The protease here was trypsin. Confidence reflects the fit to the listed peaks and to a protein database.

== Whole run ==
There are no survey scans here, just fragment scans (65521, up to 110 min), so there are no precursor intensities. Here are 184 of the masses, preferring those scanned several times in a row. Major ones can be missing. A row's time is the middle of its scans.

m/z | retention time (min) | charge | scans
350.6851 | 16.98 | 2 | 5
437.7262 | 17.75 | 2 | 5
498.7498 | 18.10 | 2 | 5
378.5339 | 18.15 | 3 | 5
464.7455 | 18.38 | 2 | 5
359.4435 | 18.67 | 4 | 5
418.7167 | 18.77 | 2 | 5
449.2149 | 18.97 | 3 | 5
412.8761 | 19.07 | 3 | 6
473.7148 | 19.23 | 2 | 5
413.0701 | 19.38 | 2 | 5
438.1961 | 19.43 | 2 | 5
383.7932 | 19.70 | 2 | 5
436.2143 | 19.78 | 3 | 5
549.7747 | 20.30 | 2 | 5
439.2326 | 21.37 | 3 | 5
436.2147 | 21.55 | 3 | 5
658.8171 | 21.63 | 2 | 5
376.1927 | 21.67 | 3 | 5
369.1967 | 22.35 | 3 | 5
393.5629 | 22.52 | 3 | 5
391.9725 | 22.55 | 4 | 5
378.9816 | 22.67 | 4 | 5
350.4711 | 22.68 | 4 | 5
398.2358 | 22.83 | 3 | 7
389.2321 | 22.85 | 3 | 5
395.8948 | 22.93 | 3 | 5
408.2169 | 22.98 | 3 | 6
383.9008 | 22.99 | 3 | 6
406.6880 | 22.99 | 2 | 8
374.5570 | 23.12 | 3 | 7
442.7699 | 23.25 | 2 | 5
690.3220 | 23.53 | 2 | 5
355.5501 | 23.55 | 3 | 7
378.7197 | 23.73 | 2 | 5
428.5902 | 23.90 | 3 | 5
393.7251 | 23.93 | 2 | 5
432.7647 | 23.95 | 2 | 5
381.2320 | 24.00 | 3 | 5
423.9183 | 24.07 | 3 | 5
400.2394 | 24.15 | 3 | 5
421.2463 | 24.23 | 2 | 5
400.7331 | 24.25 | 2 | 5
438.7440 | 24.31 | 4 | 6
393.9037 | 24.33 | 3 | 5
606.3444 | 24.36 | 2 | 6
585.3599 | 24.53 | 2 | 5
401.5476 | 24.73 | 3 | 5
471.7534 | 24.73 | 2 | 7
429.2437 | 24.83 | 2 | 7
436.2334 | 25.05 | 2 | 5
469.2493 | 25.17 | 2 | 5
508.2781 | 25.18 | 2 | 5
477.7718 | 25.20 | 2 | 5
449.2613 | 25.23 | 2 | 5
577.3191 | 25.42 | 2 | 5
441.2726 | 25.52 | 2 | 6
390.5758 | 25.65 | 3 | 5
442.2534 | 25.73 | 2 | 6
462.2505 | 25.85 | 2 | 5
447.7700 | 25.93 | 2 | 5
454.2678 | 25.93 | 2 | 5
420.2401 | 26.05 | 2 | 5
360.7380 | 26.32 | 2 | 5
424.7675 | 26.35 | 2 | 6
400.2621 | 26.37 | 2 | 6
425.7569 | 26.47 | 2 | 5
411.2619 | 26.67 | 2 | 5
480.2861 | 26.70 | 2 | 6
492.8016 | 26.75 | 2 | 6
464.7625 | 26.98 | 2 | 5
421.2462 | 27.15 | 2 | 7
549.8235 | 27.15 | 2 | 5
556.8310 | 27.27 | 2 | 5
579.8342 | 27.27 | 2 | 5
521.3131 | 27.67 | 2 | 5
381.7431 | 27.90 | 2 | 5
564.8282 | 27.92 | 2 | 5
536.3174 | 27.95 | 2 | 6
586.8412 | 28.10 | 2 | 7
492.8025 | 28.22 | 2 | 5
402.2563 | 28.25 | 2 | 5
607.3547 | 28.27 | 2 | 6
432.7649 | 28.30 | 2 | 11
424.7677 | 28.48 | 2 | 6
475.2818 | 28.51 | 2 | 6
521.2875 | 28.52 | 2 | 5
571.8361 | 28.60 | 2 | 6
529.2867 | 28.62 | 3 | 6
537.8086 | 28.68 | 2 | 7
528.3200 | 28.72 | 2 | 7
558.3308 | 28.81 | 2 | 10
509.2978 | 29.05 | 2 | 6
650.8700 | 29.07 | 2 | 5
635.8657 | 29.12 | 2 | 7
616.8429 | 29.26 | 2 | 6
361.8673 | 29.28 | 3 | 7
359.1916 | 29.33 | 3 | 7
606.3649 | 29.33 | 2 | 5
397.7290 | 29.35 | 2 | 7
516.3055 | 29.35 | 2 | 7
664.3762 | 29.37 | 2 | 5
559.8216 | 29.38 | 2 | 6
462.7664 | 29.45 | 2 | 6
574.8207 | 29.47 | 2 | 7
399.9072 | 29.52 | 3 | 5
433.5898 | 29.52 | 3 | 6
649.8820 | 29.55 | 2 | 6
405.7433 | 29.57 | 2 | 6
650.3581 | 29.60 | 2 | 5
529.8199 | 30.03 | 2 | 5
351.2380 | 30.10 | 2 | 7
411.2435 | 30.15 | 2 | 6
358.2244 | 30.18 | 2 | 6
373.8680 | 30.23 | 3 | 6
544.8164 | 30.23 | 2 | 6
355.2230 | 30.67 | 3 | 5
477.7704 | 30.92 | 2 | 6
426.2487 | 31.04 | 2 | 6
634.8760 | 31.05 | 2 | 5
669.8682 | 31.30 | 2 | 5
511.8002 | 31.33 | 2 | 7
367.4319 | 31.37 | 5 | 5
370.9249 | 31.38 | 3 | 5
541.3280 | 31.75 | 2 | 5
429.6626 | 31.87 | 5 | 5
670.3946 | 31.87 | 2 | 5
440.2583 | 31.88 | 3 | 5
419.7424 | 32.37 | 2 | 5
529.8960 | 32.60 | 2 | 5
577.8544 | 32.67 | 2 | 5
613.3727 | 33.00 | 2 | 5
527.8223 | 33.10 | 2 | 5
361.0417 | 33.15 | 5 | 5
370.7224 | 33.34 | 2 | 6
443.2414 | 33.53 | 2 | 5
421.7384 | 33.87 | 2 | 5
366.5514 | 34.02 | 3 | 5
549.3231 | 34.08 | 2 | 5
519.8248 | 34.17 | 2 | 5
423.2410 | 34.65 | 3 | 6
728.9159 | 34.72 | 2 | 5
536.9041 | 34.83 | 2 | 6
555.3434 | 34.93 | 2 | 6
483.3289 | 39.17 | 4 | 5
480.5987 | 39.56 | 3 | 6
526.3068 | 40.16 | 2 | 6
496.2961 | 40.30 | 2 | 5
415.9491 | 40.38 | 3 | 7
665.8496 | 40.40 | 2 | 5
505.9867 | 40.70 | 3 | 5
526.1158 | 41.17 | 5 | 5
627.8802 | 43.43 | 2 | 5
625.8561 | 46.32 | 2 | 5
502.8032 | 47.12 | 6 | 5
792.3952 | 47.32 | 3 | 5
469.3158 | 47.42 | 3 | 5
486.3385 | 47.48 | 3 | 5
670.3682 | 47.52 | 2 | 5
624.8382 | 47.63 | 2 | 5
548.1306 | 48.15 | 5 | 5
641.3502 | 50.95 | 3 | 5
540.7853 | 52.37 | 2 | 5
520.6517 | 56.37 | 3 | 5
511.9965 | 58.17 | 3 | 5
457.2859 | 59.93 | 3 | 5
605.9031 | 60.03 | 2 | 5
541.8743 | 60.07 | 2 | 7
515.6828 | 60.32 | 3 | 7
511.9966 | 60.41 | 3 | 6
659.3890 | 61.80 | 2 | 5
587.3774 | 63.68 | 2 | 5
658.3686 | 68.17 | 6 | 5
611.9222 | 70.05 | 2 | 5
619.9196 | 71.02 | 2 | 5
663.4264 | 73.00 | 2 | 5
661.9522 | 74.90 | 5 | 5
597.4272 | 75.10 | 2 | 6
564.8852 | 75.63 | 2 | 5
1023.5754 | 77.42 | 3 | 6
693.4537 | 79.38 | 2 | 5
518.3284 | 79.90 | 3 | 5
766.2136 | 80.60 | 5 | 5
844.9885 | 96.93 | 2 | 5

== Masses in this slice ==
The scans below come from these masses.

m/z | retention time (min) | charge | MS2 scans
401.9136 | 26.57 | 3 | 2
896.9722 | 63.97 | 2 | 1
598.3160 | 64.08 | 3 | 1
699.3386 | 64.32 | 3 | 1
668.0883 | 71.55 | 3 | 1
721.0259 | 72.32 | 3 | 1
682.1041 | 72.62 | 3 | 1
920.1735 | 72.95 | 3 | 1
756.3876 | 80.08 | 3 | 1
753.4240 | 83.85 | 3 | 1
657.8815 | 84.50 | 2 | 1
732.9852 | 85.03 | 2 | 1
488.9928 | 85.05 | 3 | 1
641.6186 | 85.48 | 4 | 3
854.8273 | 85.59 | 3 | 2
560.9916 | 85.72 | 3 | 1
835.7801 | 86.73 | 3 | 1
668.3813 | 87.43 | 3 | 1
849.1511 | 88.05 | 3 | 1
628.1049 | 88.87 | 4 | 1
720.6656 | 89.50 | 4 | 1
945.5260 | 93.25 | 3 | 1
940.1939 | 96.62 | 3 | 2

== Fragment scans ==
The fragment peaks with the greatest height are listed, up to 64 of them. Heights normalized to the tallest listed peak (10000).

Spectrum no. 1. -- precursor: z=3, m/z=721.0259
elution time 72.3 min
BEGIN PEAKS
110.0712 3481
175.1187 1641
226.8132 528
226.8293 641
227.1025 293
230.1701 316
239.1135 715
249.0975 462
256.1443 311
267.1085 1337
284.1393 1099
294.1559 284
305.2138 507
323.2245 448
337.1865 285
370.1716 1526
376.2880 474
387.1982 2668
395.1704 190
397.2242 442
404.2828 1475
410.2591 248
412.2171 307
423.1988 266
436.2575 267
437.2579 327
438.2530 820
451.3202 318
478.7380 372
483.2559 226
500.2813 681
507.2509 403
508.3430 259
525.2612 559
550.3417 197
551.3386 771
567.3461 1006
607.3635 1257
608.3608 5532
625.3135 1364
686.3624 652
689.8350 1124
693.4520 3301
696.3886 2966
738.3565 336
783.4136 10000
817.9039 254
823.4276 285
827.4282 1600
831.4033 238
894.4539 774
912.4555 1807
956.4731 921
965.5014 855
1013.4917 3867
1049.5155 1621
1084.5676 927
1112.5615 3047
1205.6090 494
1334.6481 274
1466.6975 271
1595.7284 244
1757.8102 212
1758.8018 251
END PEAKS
Fragment matches: 175.12: y_1 +R, 387.20: y_3 +PD, 500.28: y_4 +I, 686.36: y_5 +W, 783.41: y_6 +P, 912.46: y_7 +E, 1049.52: y_8 +H, 525.26: y_8²⁺, 1205.61: y_10 +GV, 1334.65: y_11 +E, 404.28: b_1 +(+304.21)-V, 567.35: b_2 +Y, 696.39: b_3 +E, 827.43: b_4 +M, 956.47: b_5 +E, 1013.49: b_6 +G, 1112.56: b_7 +V, 625.31: b_8²⁺ +H, 689.84: b_9²⁺ +E, 738.36: b_10²⁺ +P, 831.40: b_11²⁺ +W, 370.17: y_3-NH3, 483.26: y_4-NH3, 894.45: y_7-H2O, 376.29: a_1, 1084.57: a_7, 227.10: int. EP, 239.11: int. HE-CO, 249.10: int. HE-H2O, 256.14: int. PW-CO, 267.11: int. HE, 284.14: int. PW, 294.16: int. GVH, 397.22: int. PWI, 423.20: int. EGVH, 110.07: Imm-H, 305.21: whole tag
First choice: (+304.21)-VYEMEGVHEPWIPDR
Match confidence: 99%

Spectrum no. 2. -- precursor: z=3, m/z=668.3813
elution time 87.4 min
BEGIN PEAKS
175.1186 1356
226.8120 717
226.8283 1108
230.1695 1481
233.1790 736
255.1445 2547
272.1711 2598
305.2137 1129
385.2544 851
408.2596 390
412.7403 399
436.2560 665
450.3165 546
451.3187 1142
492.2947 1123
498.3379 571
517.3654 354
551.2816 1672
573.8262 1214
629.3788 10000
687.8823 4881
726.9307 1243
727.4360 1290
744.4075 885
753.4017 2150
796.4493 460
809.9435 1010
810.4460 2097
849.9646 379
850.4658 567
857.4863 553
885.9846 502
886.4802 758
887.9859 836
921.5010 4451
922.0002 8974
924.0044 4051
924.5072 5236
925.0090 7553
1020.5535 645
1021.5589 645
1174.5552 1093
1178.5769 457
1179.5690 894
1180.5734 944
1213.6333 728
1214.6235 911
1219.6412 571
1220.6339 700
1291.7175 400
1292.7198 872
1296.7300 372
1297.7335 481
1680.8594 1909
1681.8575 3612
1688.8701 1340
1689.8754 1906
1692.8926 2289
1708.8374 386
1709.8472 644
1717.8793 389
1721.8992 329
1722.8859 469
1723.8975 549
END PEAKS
Fragment matches: 175.12: y_1 +R, 272.17: y_2 +P, 385.25: y_3 +I, 498.34: y_4 +L, 629.38: y_5 +M, 744.41: y_6 +D, 857.49: y_7 +I, 1020.55: y_8 +Y, 726.93: y_9²⁺ +K(+304.21), 436.26: b_1 +(+304.21)-M, 551.28: b_2 +D, 492.29: b_3²⁺ +K(+304.21), 573.83: b_4²⁺ +Y, 687.88: b_6²⁺ +ID, 753.40: b_7²⁺ +M, 809.94: b_8²⁺ +L, 255.14: y_2-NH3, 408.26: a_1, 305.21: whole tag, 727.44: y_9²⁺ M+1, 1021.56: y_8 M+1
First choice: (+304.21)-MDK(+304.21)YIDMLIPR
Match confidence: 99%

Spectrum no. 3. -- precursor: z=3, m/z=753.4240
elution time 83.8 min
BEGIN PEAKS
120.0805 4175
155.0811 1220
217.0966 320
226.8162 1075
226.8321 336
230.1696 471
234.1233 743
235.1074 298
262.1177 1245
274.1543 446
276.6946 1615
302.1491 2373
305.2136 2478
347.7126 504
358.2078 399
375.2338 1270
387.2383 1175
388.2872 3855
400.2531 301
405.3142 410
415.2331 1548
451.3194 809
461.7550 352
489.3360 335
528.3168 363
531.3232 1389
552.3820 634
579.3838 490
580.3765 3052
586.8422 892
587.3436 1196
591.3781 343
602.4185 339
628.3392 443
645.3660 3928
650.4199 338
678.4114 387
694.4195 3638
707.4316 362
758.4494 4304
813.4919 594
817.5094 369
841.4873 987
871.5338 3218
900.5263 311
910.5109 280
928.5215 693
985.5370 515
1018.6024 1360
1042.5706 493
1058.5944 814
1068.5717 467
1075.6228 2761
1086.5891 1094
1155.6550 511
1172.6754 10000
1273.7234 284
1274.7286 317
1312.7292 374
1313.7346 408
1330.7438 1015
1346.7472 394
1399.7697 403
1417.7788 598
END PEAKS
Fragment matches: 375.23: y_3 +SLR, 531.32: y_5 +GV, 645.37: y_6 +N, 758.45: y_7 +I, 871.53: y_8 +L, 1018.60: y_9 +F, 1075.62: y_10 +G, 1172.68: y_11 +P, 586.84: y_11²⁺, 1273.72: y_12 +T, 1330.74: y_13 +G, 1417.78: y_14 +S, 580.38: b_2 +K(+304.21)F, 694.42: b_3 +N, 347.71: b_3²⁺, 841.49: b_4 +F, 928.52: b_5 +S, 985.54: b_6 +G, 1086.59: b_7 +T, 1042.57: b_17²⁺, 358.21: y_3-NH3, 628.34: y_6-NH3, 1058.59: y_10-NH3, 1155.66: y_11-NH3, 1312.73: y_13-H2O, 1399.77: y_14-H2O, 910.51: b_5-H2O, 1068.57: b_7-H2O, 405.31: a_1, 552.38: a_2, 813.49: a_4, 900.53: a_5, 155.08: int. PG, 217.10: int. FS-H2O, 234.12: int. FN-CO, 235.11: int. FS, 262.12: int. FN, 302.15: int. PGF, 415.23: int. PGFL, 528.32: int. PGFLI, 120.08: Imm-F, 305.21: whole tag, 587.34: y_11²⁺ M+1, 1274.73: y_12 M+1, 1313.73: y_13-H2O M+1
First choice: K(+304.21)FNFSGTPGFLINGVSLR
Match confidence: 90%
Competing matches: (+304.21)-KFNFSGTPGFLINGVSLR, probability 5%

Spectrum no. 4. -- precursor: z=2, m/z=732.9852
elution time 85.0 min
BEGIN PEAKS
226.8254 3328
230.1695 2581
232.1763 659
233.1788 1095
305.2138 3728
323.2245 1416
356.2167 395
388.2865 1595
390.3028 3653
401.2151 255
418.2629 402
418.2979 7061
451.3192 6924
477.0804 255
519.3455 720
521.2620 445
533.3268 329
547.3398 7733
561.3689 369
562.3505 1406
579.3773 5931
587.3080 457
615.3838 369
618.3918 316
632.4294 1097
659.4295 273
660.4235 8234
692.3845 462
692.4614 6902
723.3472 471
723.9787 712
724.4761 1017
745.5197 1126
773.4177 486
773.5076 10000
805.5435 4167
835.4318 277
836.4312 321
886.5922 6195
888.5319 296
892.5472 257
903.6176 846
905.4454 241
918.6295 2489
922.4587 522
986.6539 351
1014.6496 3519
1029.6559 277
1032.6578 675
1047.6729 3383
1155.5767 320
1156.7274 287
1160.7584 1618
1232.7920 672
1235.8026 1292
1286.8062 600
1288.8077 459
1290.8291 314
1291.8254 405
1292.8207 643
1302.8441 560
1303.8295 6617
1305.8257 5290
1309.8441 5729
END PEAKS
Fragment matches: 451.32: y_1 +K(+304.21), 579.38: y_2 +Q, 692.46: y_3 +L, 805.54: y_4 +L, 918.63: y_5 +L, 1047.67: y_6 +E, 418.30: b_1 +(+304.21)-I, 547.34: b_2 +E, 660.42: b_3 +L, 773.51: b_4 +L, 886.59: b_5 +L, 1014.65: b_6 +Q, 561.37: y_2-H2O, 562.35: y_2-NH3, 1029.66: y_6-H2O, 390.30: a_1, 519.35: a_2, 632.43: a_3, 986.65: a_6, 723.98: prec-H2O²⁺, 724.48: prec-NH3²⁺, 356.22: int. ELL, 305.21: whole tag
First choice: (+304.21)-IELLLQK(+304.21)
Match confidence: 95%

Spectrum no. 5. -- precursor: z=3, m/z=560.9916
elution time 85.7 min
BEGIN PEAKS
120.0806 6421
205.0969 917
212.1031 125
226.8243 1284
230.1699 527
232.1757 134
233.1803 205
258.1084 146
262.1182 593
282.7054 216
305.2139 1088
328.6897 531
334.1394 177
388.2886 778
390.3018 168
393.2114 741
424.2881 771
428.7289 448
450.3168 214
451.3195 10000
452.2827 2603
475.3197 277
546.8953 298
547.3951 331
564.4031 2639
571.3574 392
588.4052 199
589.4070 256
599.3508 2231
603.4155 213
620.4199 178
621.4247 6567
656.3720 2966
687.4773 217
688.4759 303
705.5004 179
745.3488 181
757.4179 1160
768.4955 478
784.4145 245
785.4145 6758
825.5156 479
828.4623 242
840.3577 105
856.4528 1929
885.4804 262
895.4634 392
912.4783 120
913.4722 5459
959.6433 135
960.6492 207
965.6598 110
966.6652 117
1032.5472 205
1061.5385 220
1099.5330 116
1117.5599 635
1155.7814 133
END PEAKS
Fragment matches: 451.32: y_1 +K(+304.21), 564.40: y_2 +L, 282.71: y_2²⁺, 621.42: y_3 +G, 768.50: y_4 +F, 825.52: y_5 +G, 452.28: b_1 +(+304.21)-F, 599.35: b_2 +F, 656.37: b_3 +G, 785.41: b_4 +E, 856.45: b_5 +A, 913.47: b_6 +G, 1117.56: b_8 +FG, 603.42: y_3-H2O, 895.46: b_6-H2O, 424.29: a_1, 571.36: a_2, 757.42: a_4, 828.46: a_5, 885.48: a_6, 205.10: int. FG, 258.11: int. GEA, 262.12: int. GFG, 334.14: int. FGE, 120.08: Imm-F, 305.21: whole tag
First choice: (+304.21)-FFGEAGFGLK(+304.21)
Match confidence: 99%

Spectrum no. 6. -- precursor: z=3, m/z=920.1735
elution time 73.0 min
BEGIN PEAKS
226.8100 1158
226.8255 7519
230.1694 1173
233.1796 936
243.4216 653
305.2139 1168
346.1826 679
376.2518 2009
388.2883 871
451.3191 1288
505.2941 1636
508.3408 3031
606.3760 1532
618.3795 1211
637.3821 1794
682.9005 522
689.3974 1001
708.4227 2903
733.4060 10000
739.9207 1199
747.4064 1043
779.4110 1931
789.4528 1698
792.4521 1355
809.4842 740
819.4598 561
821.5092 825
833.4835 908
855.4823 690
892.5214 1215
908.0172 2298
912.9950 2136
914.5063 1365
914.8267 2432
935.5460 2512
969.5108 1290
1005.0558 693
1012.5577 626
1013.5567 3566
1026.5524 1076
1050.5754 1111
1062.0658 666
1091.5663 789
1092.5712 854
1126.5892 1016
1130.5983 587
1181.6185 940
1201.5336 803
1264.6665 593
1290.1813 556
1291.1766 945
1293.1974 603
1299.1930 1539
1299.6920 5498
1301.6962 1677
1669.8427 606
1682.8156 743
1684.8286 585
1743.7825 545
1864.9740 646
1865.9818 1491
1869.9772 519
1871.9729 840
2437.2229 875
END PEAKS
Fragment matches: 451.32: y_1 +K(+304.21), 508.34: y_2 +G, 637.38: y_3 +E, 708.42: y_4 +A, 821.51: y_5 +L, 935.55: y_6 +N, 1050.58: y_7 +D, 1181.62: y_8 +M, 1013.56: y_13²⁺, 376.25: b_1 +(+304.21)-A, 505.29: b_2 +E, 618.38: b_3 +L, 733.41: b_4 +D, 689.40: b_7²⁺ +PDK(+304.21), 739.92: b_8²⁺ +T, 789.45: b_9²⁺ +V, 969.51: b_12²⁺ +MDN, 1005.06: y_13-NH3²⁺, 1062.07: y_14-H2O²⁺, 914.51: prec-NH3³⁺, 305.21: whole tag
First choice: (+304.21)-AELDPDK(+304.21)TVMDNLAEGK(+304.21)
Match confidence: 99%

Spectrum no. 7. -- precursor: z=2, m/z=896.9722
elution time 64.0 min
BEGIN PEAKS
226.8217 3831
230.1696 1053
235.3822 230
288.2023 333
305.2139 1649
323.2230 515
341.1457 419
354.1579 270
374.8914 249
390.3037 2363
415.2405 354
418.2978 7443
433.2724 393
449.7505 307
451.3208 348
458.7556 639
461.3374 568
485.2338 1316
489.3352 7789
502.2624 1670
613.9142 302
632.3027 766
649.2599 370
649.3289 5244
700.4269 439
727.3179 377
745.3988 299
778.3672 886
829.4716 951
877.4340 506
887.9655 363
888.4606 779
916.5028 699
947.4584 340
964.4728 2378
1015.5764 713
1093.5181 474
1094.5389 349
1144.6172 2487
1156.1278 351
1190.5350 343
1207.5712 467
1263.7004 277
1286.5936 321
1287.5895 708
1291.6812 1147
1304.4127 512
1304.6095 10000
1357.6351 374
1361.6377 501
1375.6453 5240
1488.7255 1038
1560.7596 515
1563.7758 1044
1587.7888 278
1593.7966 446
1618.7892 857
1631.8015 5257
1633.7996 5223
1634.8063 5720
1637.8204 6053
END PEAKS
Fragment matches: 502.26: y_4, 649.33: y_5 +F, 778.37: y_6 +E, 877.43: y_7 +V, 964.47: y_8 +S, 1093.52: y_9 +E, 1304.61: y_11 +PN, 1375.65: y_12 +A, 418.30: b_1 +(+304.21)-L, 489.34: b_2 +A, 700.43: b_4 +PN, 829.47: b_5 +E, 916.50: b_6 +S, 1015.58: b_7 +V, 1144.62: b_8 +E, 1291.68: b_9 +F, 485.23: y_4-NH3, 632.30: y_5-NH3, 1190.54: y_10-NH3, 1286.59: y_11-H2O, 1287.59: y_11-NH3, 1357.64: y_12-H2O, 390.30: a_1, 461.34: a_2, 887.97: prec-H2O²⁺, 888.46: prec-NH3²⁺, 341.15: int. PNE, 305.21: whole tag
First choice: (+304.21)-LAPNESVEFPTER
Match confidence: 99%

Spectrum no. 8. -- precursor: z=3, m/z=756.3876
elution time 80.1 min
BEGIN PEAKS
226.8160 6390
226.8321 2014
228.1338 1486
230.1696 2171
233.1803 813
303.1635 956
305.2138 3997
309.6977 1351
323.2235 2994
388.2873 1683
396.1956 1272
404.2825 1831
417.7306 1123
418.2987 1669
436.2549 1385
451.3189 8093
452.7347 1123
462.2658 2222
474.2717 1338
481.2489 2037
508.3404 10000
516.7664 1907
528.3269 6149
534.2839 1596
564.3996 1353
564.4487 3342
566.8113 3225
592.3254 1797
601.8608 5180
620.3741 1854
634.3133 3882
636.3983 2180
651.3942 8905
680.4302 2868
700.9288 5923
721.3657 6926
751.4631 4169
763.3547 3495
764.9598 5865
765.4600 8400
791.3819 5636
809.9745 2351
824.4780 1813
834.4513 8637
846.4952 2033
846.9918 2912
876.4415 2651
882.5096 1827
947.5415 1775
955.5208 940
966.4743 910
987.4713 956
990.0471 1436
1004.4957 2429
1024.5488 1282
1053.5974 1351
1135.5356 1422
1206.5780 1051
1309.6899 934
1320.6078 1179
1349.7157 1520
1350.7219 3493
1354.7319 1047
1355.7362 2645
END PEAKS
Fragment matches: 462.27: y_4, 634.31: y_6 +GD, 763.35: y_7 +E, 876.44: y_8 +L, 1004.50: y_9 +Q, 1135.54: y_10 +M, 1206.58: y_11 +A, 1320.61: y_12 +N, 592.33: b_3 +(+304.21)-ATD, 721.37: b_4 +E, 834.45: b_5 +L, 947.54: b_6 +I, 987.47: y_9-NH3, 305.21: whole tag
First choice: (+304.21)-ATDELINAMQLEGDTSVR
Match confidence: 99%

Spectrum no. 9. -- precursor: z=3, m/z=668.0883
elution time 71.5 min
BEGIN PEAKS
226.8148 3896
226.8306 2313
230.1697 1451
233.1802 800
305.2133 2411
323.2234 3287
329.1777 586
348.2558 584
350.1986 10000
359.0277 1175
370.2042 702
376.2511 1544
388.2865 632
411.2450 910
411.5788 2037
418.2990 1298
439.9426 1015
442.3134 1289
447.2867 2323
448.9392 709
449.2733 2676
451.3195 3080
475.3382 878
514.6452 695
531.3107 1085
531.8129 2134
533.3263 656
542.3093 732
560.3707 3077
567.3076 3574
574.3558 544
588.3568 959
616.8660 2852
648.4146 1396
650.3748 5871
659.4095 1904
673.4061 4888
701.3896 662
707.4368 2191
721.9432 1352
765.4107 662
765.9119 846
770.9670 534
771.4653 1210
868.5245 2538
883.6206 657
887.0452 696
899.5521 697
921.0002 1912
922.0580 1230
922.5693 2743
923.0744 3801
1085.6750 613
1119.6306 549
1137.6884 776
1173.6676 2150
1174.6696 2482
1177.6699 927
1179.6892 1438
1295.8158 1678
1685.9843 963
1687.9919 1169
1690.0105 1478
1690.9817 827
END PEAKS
Fragment matches: 451.32: y_1 +K(+304.21), 883.62: y_2 +K(+304.21), 442.31: y_2²⁺, 1085.68: y_4 +SD, 1295.82: y_6 +PL, 648.41: y_6²⁺, 721.94: y_7²⁺ +F, 376.25: b_1 +(+304.21)-A, 447.29: b_2 +A, 560.37: b_3 +I, 707.44: b_4 +F, 1119.63: b_8, 348.26: a_1, 305.21: whole tag
First choice: (+304.21)-AAIFPLSDK(+304.21)K(+304.21)
Match confidence: 99%

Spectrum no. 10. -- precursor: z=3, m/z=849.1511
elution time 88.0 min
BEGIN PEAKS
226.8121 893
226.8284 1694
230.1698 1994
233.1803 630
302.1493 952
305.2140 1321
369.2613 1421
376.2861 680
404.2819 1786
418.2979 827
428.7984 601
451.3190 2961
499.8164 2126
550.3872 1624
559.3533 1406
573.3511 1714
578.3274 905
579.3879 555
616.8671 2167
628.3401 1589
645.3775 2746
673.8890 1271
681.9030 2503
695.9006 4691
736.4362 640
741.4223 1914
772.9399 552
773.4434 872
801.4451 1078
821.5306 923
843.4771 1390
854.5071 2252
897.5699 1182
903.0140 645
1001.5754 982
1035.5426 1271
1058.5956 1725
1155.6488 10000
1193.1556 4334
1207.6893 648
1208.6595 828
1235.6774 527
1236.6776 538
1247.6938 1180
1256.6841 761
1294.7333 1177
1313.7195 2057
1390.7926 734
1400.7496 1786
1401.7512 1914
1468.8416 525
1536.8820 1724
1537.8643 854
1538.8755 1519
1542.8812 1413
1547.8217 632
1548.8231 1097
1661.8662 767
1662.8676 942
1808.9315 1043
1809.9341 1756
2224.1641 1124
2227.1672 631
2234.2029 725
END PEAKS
Fragment matches: 628.34: y_6, 741.42: y_7 +I, 854.51: y_8 +L, 1001.58: y_9 +F, 1058.60: y_10 +G, 1155.65: y_11 +P, 578.33: y_11²⁺, 1313.72: y_13 +GT, 1400.75: y_14 +S, 1547.82: y_15 +F, 1661.87: y_16 +N, 1808.93: y_17 +F, 369.26: b_1²⁺ +(+304.21)-K(+304.21), 499.82: b_3²⁺ +FN, 573.35: b_4²⁺ +F, 616.87: b_5²⁺ +S, 645.38: b_6²⁺ +G, 1390.79: b_7 +T, 695.90: b_7²⁺, 772.94: b_9²⁺ +PG, 903.01: b_11²⁺ +FL, 843.48: prec-NH3³⁺, 302.15: int. PGF, 305.21: whole tag, 773.44: b_9²⁺ M+1, 1401.75: y_14 M+1, 1548.82: y_15 M+1, 1662.87: y_16 M+1, 1809.93: y_17 M+1
First choice: (+304.21)-K(+304.21)FNFSGTPGFLIN(-17.03)GVSLR
Match confidence: 65%
Competing matches: anything else, probability 35%

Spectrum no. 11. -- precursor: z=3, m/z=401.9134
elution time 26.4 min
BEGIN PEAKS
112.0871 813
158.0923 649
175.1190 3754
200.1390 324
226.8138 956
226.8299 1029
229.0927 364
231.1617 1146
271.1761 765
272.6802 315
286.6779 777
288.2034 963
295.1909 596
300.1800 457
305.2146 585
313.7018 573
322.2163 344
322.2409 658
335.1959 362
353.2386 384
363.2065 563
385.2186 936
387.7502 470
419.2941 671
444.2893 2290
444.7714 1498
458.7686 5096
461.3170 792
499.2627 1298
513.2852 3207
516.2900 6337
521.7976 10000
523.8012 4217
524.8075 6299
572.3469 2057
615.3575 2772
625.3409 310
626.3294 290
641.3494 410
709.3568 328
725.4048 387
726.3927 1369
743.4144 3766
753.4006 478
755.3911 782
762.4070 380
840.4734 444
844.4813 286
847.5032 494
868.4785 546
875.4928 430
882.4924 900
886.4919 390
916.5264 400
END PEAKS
Fragment matches: 175.12: y_1 +R, 288.20: y_2 +L, 516.29: y_4 +NN, 615.36: y_5 +V, 743.41: y_6 +Q, 461.32: b_1 +(+304.21)-R, 231.16: b_1²⁺, 295.19: b_2²⁺ +Q, 916.53: b_5 +VNN, 458.77: b_5²⁺, 158.09: y_1-NH3, 271.18: y_2-NH3, 385.22: y_3-NH3, 499.26: y_4-NH3, 726.39: y_6-NH3, 572.35: b_2-NH3, 286.68: b_2-NH3²⁺, 229.09: int. NN, 112.09: Imm-R-NH3, 305.21: whole tag
First choice: (+304.21)-RQVNNLR
Match confidence: 98%

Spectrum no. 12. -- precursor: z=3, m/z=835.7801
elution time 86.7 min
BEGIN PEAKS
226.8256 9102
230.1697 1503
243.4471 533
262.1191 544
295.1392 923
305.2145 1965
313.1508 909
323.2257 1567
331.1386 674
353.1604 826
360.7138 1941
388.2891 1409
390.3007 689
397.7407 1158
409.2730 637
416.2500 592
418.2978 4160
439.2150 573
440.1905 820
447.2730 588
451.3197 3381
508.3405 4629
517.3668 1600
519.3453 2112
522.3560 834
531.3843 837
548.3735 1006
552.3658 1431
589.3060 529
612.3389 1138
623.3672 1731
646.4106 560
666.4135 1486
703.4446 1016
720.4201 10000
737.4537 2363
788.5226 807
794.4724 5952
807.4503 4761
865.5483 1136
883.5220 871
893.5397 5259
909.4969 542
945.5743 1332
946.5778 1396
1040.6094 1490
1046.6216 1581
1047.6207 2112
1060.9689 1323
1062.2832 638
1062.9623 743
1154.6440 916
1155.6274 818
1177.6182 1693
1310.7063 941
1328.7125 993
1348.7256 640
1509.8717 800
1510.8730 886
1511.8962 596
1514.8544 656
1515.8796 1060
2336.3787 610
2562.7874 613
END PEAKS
Fragment matches: 451.32: y_1 +K(+304.21), 508.34: y_2 +G, 623.37: y_3 +D, 720.42: y_4 +P, 360.71: y_4²⁺, 807.45: y_5 +S, 1177.62: y_8 +PSW, 589.31: y_8²⁺, 418.30: b_1 +(+304.21)-I, 519.35: b_2 +T, 666.41: b_3 +F, 737.45: b_4 +A, 794.47: b_5 +G, 893.54: b_6 +V, 1040.61: b_7 +F, 1154.64: b_8 +N, 1328.71: b_10 +SS, 1310.71: b_10-H2O, 390.30: a_1, 865.55: a_6, 262.12: int. FN, 305.21: whole tag
First choice: (+304.21)-ITFAGVFNSSPSWSPDGK(+304.21)
Match confidence: 99%

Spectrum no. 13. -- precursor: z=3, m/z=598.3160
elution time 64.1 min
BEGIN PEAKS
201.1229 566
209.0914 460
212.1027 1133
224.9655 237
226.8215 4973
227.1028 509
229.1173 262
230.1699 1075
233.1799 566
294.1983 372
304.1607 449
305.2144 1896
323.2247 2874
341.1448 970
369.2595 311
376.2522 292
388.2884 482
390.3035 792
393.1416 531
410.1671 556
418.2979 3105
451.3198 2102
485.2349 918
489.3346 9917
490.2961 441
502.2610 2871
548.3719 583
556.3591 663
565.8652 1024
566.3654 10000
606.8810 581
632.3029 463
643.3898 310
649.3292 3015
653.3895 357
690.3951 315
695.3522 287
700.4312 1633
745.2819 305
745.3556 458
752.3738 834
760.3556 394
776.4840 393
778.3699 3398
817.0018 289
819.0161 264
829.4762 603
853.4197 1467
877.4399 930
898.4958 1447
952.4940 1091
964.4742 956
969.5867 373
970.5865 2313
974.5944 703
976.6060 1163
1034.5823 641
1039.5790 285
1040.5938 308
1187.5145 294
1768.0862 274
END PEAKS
The same neutral mass as scan 7, in a different charge state and at about the same time. The peaks in common include scan 7's b_2, b_4, b_5, y_4, y_5, y_6, y_7 and y_8.
Fragment matches: 304.16: y_2 +ER, 502.26: y_4 +PT, 649.33: y_5 +F, 778.37: y_6 +E, 877.44: y_7 +V, 964.47: y_8 +S, 418.30: b_1 +(+304.21)-L, 489.33: b_2 +A, 700.43: b_4 +PN, 829.48: b_5 +E, 485.23: y_4-NH3, 632.30: y_5-NH3, 760.36: y_6-H2O, 898.50: b_6-H2O, 390.30: a_1, 201.12: int. VE-CO, 212.10: int. PN, 229.12: int. VE, 341.14: int. PNE, 305.21: whole tag
First choice: (+304.21)-LAPNESVEFPTER
Match confidence: 99%

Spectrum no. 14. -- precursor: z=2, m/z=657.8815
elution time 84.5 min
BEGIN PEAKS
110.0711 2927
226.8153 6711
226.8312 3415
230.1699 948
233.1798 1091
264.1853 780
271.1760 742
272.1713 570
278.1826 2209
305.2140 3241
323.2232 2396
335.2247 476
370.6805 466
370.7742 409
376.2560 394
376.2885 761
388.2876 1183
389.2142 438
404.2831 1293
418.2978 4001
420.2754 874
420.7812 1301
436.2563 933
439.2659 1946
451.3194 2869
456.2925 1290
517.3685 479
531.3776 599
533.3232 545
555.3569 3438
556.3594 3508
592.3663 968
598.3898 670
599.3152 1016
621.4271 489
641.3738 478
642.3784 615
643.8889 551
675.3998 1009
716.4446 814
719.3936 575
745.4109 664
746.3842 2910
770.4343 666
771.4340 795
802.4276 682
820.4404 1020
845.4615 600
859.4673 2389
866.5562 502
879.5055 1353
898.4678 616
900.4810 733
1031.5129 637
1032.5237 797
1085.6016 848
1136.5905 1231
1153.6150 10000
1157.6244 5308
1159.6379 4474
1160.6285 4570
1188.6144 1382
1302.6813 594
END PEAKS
Fragment matches: 456.29: y_4, 716.44: y_6 +FL, 879.51: y_7 +Y, 436.26: b_1 +(+304.21)-M, 599.32: b_2 +Y, 746.38: b_3 +F, 859.47: b_4 +L, 271.18: y_2-NH3, 439.27: y_4-NH3, 305.21: whole tag
First choice: (+304.21)-MYFLPAIR
Match confidence: 90%

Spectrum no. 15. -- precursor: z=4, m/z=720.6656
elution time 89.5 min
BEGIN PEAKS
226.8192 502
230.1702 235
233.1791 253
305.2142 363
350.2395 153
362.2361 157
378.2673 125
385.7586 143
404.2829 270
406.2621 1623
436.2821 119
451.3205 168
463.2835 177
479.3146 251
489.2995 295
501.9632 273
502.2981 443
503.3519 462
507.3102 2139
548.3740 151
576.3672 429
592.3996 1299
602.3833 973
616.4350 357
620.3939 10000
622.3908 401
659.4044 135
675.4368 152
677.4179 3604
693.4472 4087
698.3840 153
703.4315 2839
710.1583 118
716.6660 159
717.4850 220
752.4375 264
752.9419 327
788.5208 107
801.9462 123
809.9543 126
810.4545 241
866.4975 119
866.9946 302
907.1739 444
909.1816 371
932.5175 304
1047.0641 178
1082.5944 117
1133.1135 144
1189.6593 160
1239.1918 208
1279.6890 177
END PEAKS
Fragment matches: 752.44: y_10²⁺, 501.96: y_10³⁺, 809.95: y_11²⁺ +D, 866.50: y_12²⁺ +L, 404.28: b_1 +(+304.21)-V, 503.35: b_2 +V, 616.44: b_3 +I, 717.49: b_4 +T, 788.52: b_5 +A, 305.21: whole tag, 502.30: y_10³⁺ M+1, 752.94: y_10²⁺ M+1, 810.45: y_11²⁺ M+1
First choice: (+304.21)-VVITATQMLDSMIK(+304.21)NPRPTR
Match confidence: 90%

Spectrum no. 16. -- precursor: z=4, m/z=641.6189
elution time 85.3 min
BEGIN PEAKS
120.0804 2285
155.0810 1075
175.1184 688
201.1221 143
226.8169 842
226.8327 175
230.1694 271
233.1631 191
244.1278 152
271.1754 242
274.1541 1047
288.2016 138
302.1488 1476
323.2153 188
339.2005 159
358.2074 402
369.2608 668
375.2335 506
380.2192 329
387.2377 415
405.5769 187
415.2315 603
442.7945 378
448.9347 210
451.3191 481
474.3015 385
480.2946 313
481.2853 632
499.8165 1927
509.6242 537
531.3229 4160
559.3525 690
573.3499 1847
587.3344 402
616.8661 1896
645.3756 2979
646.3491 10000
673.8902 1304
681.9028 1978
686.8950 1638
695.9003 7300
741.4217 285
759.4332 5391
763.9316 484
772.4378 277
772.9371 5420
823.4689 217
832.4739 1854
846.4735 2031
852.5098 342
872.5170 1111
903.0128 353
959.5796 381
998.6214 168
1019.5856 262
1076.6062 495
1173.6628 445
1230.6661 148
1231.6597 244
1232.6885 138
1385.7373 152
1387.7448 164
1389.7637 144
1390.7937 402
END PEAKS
Fragment matches: 175.12: y_1 +R, 288.20: y_2 +L, 375.23: y_3 +S, 474.30: y_4 +V, 531.32: y_5 +G, 646.35: y_6 +N(+0.98), 759.43: y_7 +I, 380.22: y_7²⁺, 872.52: y_8 +L, 1019.59: y_9 +F, 1076.61: y_10 +G, 1173.66: y_11 +P, 587.33: y_11²⁺, 369.26: b_1²⁺ +(+304.21)-K(+304.21), 442.79: b_2²⁺ +F, 998.62: b_3 +N, 499.82: b_3²⁺, 573.35: b_4²⁺ +F, 616.87: b_5²⁺ +S, 645.38: b_6²⁺ +G, 1390.79: b_7 +T, 695.90: b_7²⁺, 772.94: b_9²⁺ +PG, 846.47: b_10²⁺ +F, 903.01: b_11²⁺ +L, 271.18: y_2-NH3, 358.21: y_3-NH3, 741.42: y_7-H2O, 686.90: b_7-H2O²⁺, 763.93: b_9-H2O²⁺, 155.08: int. PG, 201.12: int. SL, 244.13: int. GVS, 302.15: int. PGF, 415.23: int. PGFL, 120.08: Imm-F
First choice: (+304.21)-K(+304.21)FNFSGTPGFLIN(+0.98)GVSLR
Match confidence: 99%

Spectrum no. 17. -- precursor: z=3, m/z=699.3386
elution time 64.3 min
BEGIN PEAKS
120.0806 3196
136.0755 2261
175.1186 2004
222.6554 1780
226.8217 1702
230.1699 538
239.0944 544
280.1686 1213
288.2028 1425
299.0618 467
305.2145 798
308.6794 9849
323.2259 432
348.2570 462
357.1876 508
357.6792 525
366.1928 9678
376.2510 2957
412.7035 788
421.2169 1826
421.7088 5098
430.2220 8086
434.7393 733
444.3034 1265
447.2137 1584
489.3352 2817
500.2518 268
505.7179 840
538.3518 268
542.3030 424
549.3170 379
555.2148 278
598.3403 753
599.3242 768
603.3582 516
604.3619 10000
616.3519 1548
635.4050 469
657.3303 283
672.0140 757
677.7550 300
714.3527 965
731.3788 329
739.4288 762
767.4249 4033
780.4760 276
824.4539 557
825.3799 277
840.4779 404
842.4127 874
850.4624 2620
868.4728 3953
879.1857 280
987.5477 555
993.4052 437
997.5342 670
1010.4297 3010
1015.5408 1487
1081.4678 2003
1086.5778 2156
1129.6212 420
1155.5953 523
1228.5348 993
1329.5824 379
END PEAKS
Fragment matches: no assignments
First choice: no reliable match

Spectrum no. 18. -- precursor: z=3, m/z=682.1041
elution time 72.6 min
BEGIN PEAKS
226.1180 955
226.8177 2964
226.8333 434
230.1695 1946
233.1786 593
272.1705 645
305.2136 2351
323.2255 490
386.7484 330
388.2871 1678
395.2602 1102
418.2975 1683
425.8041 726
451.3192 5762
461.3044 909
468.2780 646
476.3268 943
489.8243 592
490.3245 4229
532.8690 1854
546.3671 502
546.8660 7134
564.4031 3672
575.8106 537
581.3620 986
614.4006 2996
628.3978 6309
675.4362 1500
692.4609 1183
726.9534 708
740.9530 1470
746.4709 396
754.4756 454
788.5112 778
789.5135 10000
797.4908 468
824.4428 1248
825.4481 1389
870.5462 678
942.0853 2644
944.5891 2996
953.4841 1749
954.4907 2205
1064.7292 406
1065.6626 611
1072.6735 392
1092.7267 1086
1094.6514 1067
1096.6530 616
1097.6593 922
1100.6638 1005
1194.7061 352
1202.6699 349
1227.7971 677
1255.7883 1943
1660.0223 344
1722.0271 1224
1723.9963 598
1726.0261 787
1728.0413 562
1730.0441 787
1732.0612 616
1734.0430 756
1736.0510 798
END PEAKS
Fragment matches: 451.32: y_1 +K(+304.21), 564.40: y_2 +L, 692.46: y_3 +Q, 789.51: y_4 +P, 395.26: y_4²⁺, 1065.66: y_6 +LY, 1194.71: y_7 +E, 418.30: b_1 +(+304.21)-L, 425.80: b_2²⁺ +K(+304.21), 490.32: b_3²⁺ +E, 1092.73: b_4 +L, 546.87: b_4²⁺, 1255.79: b_5 +Y, 628.40: b_5²⁺, 740.95: b_7²⁺ +PQ, 797.49: b_8²⁺ +L, 675.44: y_3-NH3, 386.75: y_4-NH3²⁺, 468.28: y_5-NH3²⁺, 1064.73: a_4, 1227.80: a_5, 226.12: int. PQ, 305.21: whole tag
First choice: (+304.21)-LK(+304.21)ELYPQLK(+304.21)
Match confidence: 99%

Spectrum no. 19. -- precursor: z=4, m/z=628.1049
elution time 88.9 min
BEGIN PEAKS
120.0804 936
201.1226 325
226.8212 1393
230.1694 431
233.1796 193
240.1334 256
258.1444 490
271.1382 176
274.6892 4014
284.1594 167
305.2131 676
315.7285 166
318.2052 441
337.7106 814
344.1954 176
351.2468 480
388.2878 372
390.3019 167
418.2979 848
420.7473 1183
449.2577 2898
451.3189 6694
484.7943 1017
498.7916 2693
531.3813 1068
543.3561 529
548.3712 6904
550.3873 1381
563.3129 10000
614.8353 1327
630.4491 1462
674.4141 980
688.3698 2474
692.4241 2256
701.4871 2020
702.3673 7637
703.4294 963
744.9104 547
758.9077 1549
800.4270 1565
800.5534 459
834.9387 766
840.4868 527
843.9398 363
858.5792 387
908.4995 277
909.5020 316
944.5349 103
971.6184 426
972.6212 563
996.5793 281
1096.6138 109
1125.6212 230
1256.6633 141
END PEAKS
Fragment matches: 451.32: y_1 +K(+304.21), 548.37: y_2 +P, 274.69: y_2²⁺, 318.21: y_3²⁺ +S, 692.42: y_4 +G, 703.43: b_4, 840.49: b_5 +H, 420.75: b_5²⁺, 449.26: b_6²⁺ +G, 996.58: b_7 +V, 498.79: b_7²⁺, 1125.62: b_8 +E, 563.31: b_8²⁺, 1256.66: b_9 +M, 702.37: b_10²⁺ +F, 758.91: b_11²⁺ +I, 674.41: y_4-H2O, 337.71: y_4-H2O²⁺, 800.43: b_12-H2O²⁺, 843.94: b_13-H2O²⁺, 201.12: int. SL, 240.13: int. SLG-H2O, 258.14: int. SLG, 120.08: Imm-F, 305.21: whole tag
First choice: (+304.21)-VALDHGVEMFITSLGSPK(+304.21)
Match confidence: 99%
Probably co-isolated: (+304.21)-ILVAVGNISGIASVDDQVK(+304.21)/4 at m/z 627.37, with 531.38: b_2, 550.39: y_2, 630.45: b_3, 701.49: b_4, 800.55: b_5, 908.50: y_5, 971.62: b_7

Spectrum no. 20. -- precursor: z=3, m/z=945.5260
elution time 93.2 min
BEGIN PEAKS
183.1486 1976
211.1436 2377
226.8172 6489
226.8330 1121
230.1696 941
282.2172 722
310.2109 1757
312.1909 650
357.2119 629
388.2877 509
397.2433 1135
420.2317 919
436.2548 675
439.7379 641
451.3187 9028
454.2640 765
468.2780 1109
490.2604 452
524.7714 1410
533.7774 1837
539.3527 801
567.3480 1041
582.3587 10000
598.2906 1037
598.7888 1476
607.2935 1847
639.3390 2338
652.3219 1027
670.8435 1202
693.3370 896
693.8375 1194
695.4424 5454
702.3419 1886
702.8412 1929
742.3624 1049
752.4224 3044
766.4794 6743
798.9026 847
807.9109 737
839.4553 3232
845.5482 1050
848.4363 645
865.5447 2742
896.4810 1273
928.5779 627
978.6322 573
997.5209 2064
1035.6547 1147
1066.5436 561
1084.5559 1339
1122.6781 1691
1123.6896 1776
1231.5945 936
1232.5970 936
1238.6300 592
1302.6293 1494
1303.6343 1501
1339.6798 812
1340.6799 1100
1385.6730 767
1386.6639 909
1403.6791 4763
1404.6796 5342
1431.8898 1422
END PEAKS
Fragment matches: 451.32: y_1 +K(+304.21), 582.36: y_2 +M, 695.44: y_3 +L, 766.48: y_4 +A, 865.54: y_5 +V, 978.63: y_6 +L, 1035.65: y_7 +G, 1122.68: y_8 +S, 1431.89: y_11 +PLV, 468.28: b_1 +(+304.21)-Y, 639.34: b_3 +GN, 752.42: b_4 +L, 839.46: b_5 +S, 896.48: b_6 +G, 997.52: b_7 +T, 1084.56: b_8 +S, 1231.59: b_9 +M(+15.99), 1302.63: b_10 +A, 1403.68: b_11 +T, 1066.54: b_8-H2O, 1238.63: b_10-CH4SO, 1339.68: b_11-CH4SO, 1385.67: b_11-H2O, 1386.66: b_11-NH3, 183.15: int. PL-CO, 211.14: int. PL, 310.21: int. PLV, 312.19: int. TPL, 357.21: int. LVSG, 397.24: int. PLVS, 454.26: int. PLVSG, 567.35: int. PLVSGL, 1123.69: y_8 M+1, 1232.60: b_9 M+1, 1303.63: b_10 M+1, 1340.68: b_11-CH4SO M+1, 1404.68: b_11 M+1
First choice: (+304.21)-YGNLSGTSM(+15.99)ATPLVSGLVALMK(+304.21)
Match confidence: 99%

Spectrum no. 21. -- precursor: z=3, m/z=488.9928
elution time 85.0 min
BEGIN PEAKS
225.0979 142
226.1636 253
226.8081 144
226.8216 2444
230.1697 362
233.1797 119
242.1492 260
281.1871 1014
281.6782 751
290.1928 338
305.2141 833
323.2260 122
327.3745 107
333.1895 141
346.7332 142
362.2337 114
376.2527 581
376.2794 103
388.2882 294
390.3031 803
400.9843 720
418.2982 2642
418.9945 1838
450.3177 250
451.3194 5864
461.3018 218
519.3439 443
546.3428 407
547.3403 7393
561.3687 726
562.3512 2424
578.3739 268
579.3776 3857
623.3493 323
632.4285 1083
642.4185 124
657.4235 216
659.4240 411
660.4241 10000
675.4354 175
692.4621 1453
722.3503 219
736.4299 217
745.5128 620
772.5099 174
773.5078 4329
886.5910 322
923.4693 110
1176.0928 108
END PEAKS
Same neutral mass as scan 4, at another charge and at about the same time. Recurring here: scan 4's b_1, b_2, b_3, b_4, b_5, y_1, y_2 and y_3.
Fragment matches: 451.32: y_1 +K(+304.21), 226.16: y_1²⁺, 579.38: y_2 +Q, 290.19: y_2²⁺, 692.46: y_3 +L, 346.73: y_3²⁺, 418.30: b_1 +(+304.21)-I, 547.34: b_2 +E, 660.42: b_3 +L, 773.51: b_4 +L, 886.59: b_5 +L, 561.37: y_2-H2O, 562.35: y_2-NH3, 281.68: y_2-NH3²⁺, 675.44: y_3-NH3, 642.42: b_3-H2O, 390.30: a_1, 519.34: a_2, 632.43: a_3, 745.51: a_4, 242.15: int. LQ, 305.21: whole tag
First choice: (+304.21)-IELLLQK(+304.21)
Match confidence: 95%

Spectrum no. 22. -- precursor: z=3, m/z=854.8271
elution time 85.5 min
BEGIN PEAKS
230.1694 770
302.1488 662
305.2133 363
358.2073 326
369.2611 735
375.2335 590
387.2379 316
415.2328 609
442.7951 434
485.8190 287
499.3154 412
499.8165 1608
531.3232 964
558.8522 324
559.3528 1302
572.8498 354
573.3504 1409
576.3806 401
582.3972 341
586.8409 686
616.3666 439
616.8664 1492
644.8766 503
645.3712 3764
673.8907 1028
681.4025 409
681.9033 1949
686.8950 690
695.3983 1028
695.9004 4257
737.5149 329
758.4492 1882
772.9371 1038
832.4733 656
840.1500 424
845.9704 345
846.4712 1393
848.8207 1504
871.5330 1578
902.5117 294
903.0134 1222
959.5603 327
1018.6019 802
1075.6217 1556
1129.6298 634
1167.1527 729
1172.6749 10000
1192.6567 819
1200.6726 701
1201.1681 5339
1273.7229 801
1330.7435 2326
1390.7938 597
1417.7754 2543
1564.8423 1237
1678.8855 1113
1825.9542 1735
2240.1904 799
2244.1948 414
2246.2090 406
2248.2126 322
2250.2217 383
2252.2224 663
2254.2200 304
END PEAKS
Against scan 3, the neutral mass is about 304.21 Da heavier. The peaks in common include scan 3's y_8, y_9, y_10, y_11, y_11²⁺, y_12, y_13 and y_14. Shifted by that mass, divided by the ion's charge: scan 3's b_3²⁺ to 499.82, b_7 to 1390.79.
Fragment matches: 375.23: y_3 +SLR, 531.32: y_5 +GV, 645.37: y_6 +N, 758.45: y_7 +I, 871.53: y_8 +L, 1018.60: y_9 +F, 1075.62: y_10 +G, 1172.67: y_11 +P, 586.84: y_11²⁺, 1273.72: y_12 +T, 1330.74: y_13 +G, 1417.78: y_14 +S, 1564.84: y_15 +F, 1678.89: y_16 +N, 1825.95: y_17 +F, 737.51: b_1 +(+304.21)-K(+304.21), 369.26: b_1²⁺, 442.80: b_2²⁺ +F, 499.82: b_3²⁺ +N, 573.35: b_4²⁺ +F, 616.87: b_5²⁺ +S, 1390.79: b_7 +GT, 695.90: b_7²⁺, 772.94: b_9²⁺ +PG, 846.47: b_10²⁺ +F, 903.01: b_11²⁺ +L, 959.56: b_12²⁺ +I, 358.21: y_3-NH3, 686.90: b_7-H2O²⁺, 1129.63: b_16-NH3²⁺, 848.82: prec-H2O³⁺, 302.15: int. PGF, 415.23: int. PGFL, 305.21: whole tag
First choice: (+304.21)-K(+304.21)FNFSGTPGFLINGVSLR
Match confidence: 99%

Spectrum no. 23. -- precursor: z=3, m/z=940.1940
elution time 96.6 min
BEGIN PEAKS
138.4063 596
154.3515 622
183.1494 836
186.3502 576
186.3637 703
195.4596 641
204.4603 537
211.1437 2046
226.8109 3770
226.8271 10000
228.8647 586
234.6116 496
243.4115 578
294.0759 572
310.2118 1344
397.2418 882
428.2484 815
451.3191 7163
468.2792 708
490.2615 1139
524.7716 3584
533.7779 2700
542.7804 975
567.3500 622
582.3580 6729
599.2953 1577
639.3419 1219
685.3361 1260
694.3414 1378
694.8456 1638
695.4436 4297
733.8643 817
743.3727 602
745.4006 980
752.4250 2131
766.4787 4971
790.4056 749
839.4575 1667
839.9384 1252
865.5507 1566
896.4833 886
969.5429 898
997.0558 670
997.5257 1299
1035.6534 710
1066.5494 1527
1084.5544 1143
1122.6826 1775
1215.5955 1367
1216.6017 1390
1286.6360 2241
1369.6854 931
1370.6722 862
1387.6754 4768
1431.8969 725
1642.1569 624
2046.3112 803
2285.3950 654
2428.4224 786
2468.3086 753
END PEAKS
Against scan 20, the neutral mass is about 16.00 Da lighter. The peaks in common include scan 20's y_1, y_2, y_3, y_4, y_5, y_7, y_8 and y_11. Shifted by that mass: scan 20's b_9 to 1215.60, b_10 to 1286.64, b_11 to 1387.68.
Fragment matches: 451.32: y_1 +K(+304.21), 582.36: y_2 +M, 695.44: y_3 +L, 766.48: y_4 +A, 865.55: y_5 +V, 1035.65: y_7 +GL, 1122.68: y_8 +S, 1431.90: y_11 +PLV, 468.28: b_1 +(+304.21)-Y, 639.34: b_3 +GN, 752.43: b_4 +L, 839.46: b_5 +S, 896.48: b_6 +G, 997.53: b_7 +T, 1084.55: b_8 +S, 1215.60: b_9 +M, 1286.64: b_10 +A, 1387.68: b_11 +T, 1066.55: b_8-H2O, 1369.69: b_11-H2O, 1370.67: b_11-NH3, 183.15: int. PL-CO, 211.14: int. PL, 310.21: int. PLV, 397.24: int. PLVS, 567.35: int. PLVSGL, 1216.60: b_9 M+1
First choice: (+304.21)-YGNLSGTSMATPLVSGLVALMK(+304.21)
Match confidence: 99%

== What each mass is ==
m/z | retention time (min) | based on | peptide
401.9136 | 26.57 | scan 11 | (+304.21)-RQVNNLR
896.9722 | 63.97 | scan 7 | (+304.21)-LAPNESVEFPTER
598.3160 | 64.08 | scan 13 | (+304.21)-LAPNESVEFPTER
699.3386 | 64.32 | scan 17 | unknown
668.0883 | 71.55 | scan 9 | (+304.21)-AAIFPLSDK(+304.21)K(+304.21)
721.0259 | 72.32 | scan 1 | (+304.21)-VYEMEGVHEPWIPDR
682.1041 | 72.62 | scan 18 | (+304.21)-LK(+304.21)ELYPQLK(+304.21)
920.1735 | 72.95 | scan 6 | (+304.21)-AELDPDK(+304.21)TVMDNLAEGK(+304.21)
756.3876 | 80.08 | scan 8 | (+304.21)-ATDELINAMQLEGDTSVR
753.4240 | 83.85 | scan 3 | K(+304.21)FNFSGTPGFLINGVSLR (site uncertain)
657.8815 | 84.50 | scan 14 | (+304.21)-MYFLPAIR
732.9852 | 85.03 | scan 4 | (+304.21)-IELLLQK(+304.21)
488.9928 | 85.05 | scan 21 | (+304.21)-IELLLQK(+304.21)
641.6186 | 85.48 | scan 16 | (+304.21)-K(+304.21)FNFSGTPGFLIN(+0.98)GVSLR
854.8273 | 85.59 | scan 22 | (+304.21)-K(+304.21)FNFSGTPGFLINGVSLR
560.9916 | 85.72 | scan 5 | (+304.21)-FFGEAGFGLK(+304.21)
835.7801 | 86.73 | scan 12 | (+304.21)-ITFAGVFNSSPSWSPDGK(+304.21)
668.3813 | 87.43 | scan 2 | (+304.21)-MDK(+304.21)YIDMLIPR
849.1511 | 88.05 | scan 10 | (+304.21)-K(+304.21)FNFSGTPGFLIN(-17.03)GVSLR (uncertain)
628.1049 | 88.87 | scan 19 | (+304.21)-VALDHGVEMFITSLGSPK(+304.21)
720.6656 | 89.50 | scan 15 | (+304.21)-VVITATQMLDSMIK(+304.21)NPRPTR
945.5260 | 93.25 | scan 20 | (+304.21)-YGNLSGTSM(+15.99)ATPLVSGLVALMK(+304.21)
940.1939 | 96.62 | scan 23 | (+304.21)-YGNLSGTSMATPLVSGLVALMK(+304.21)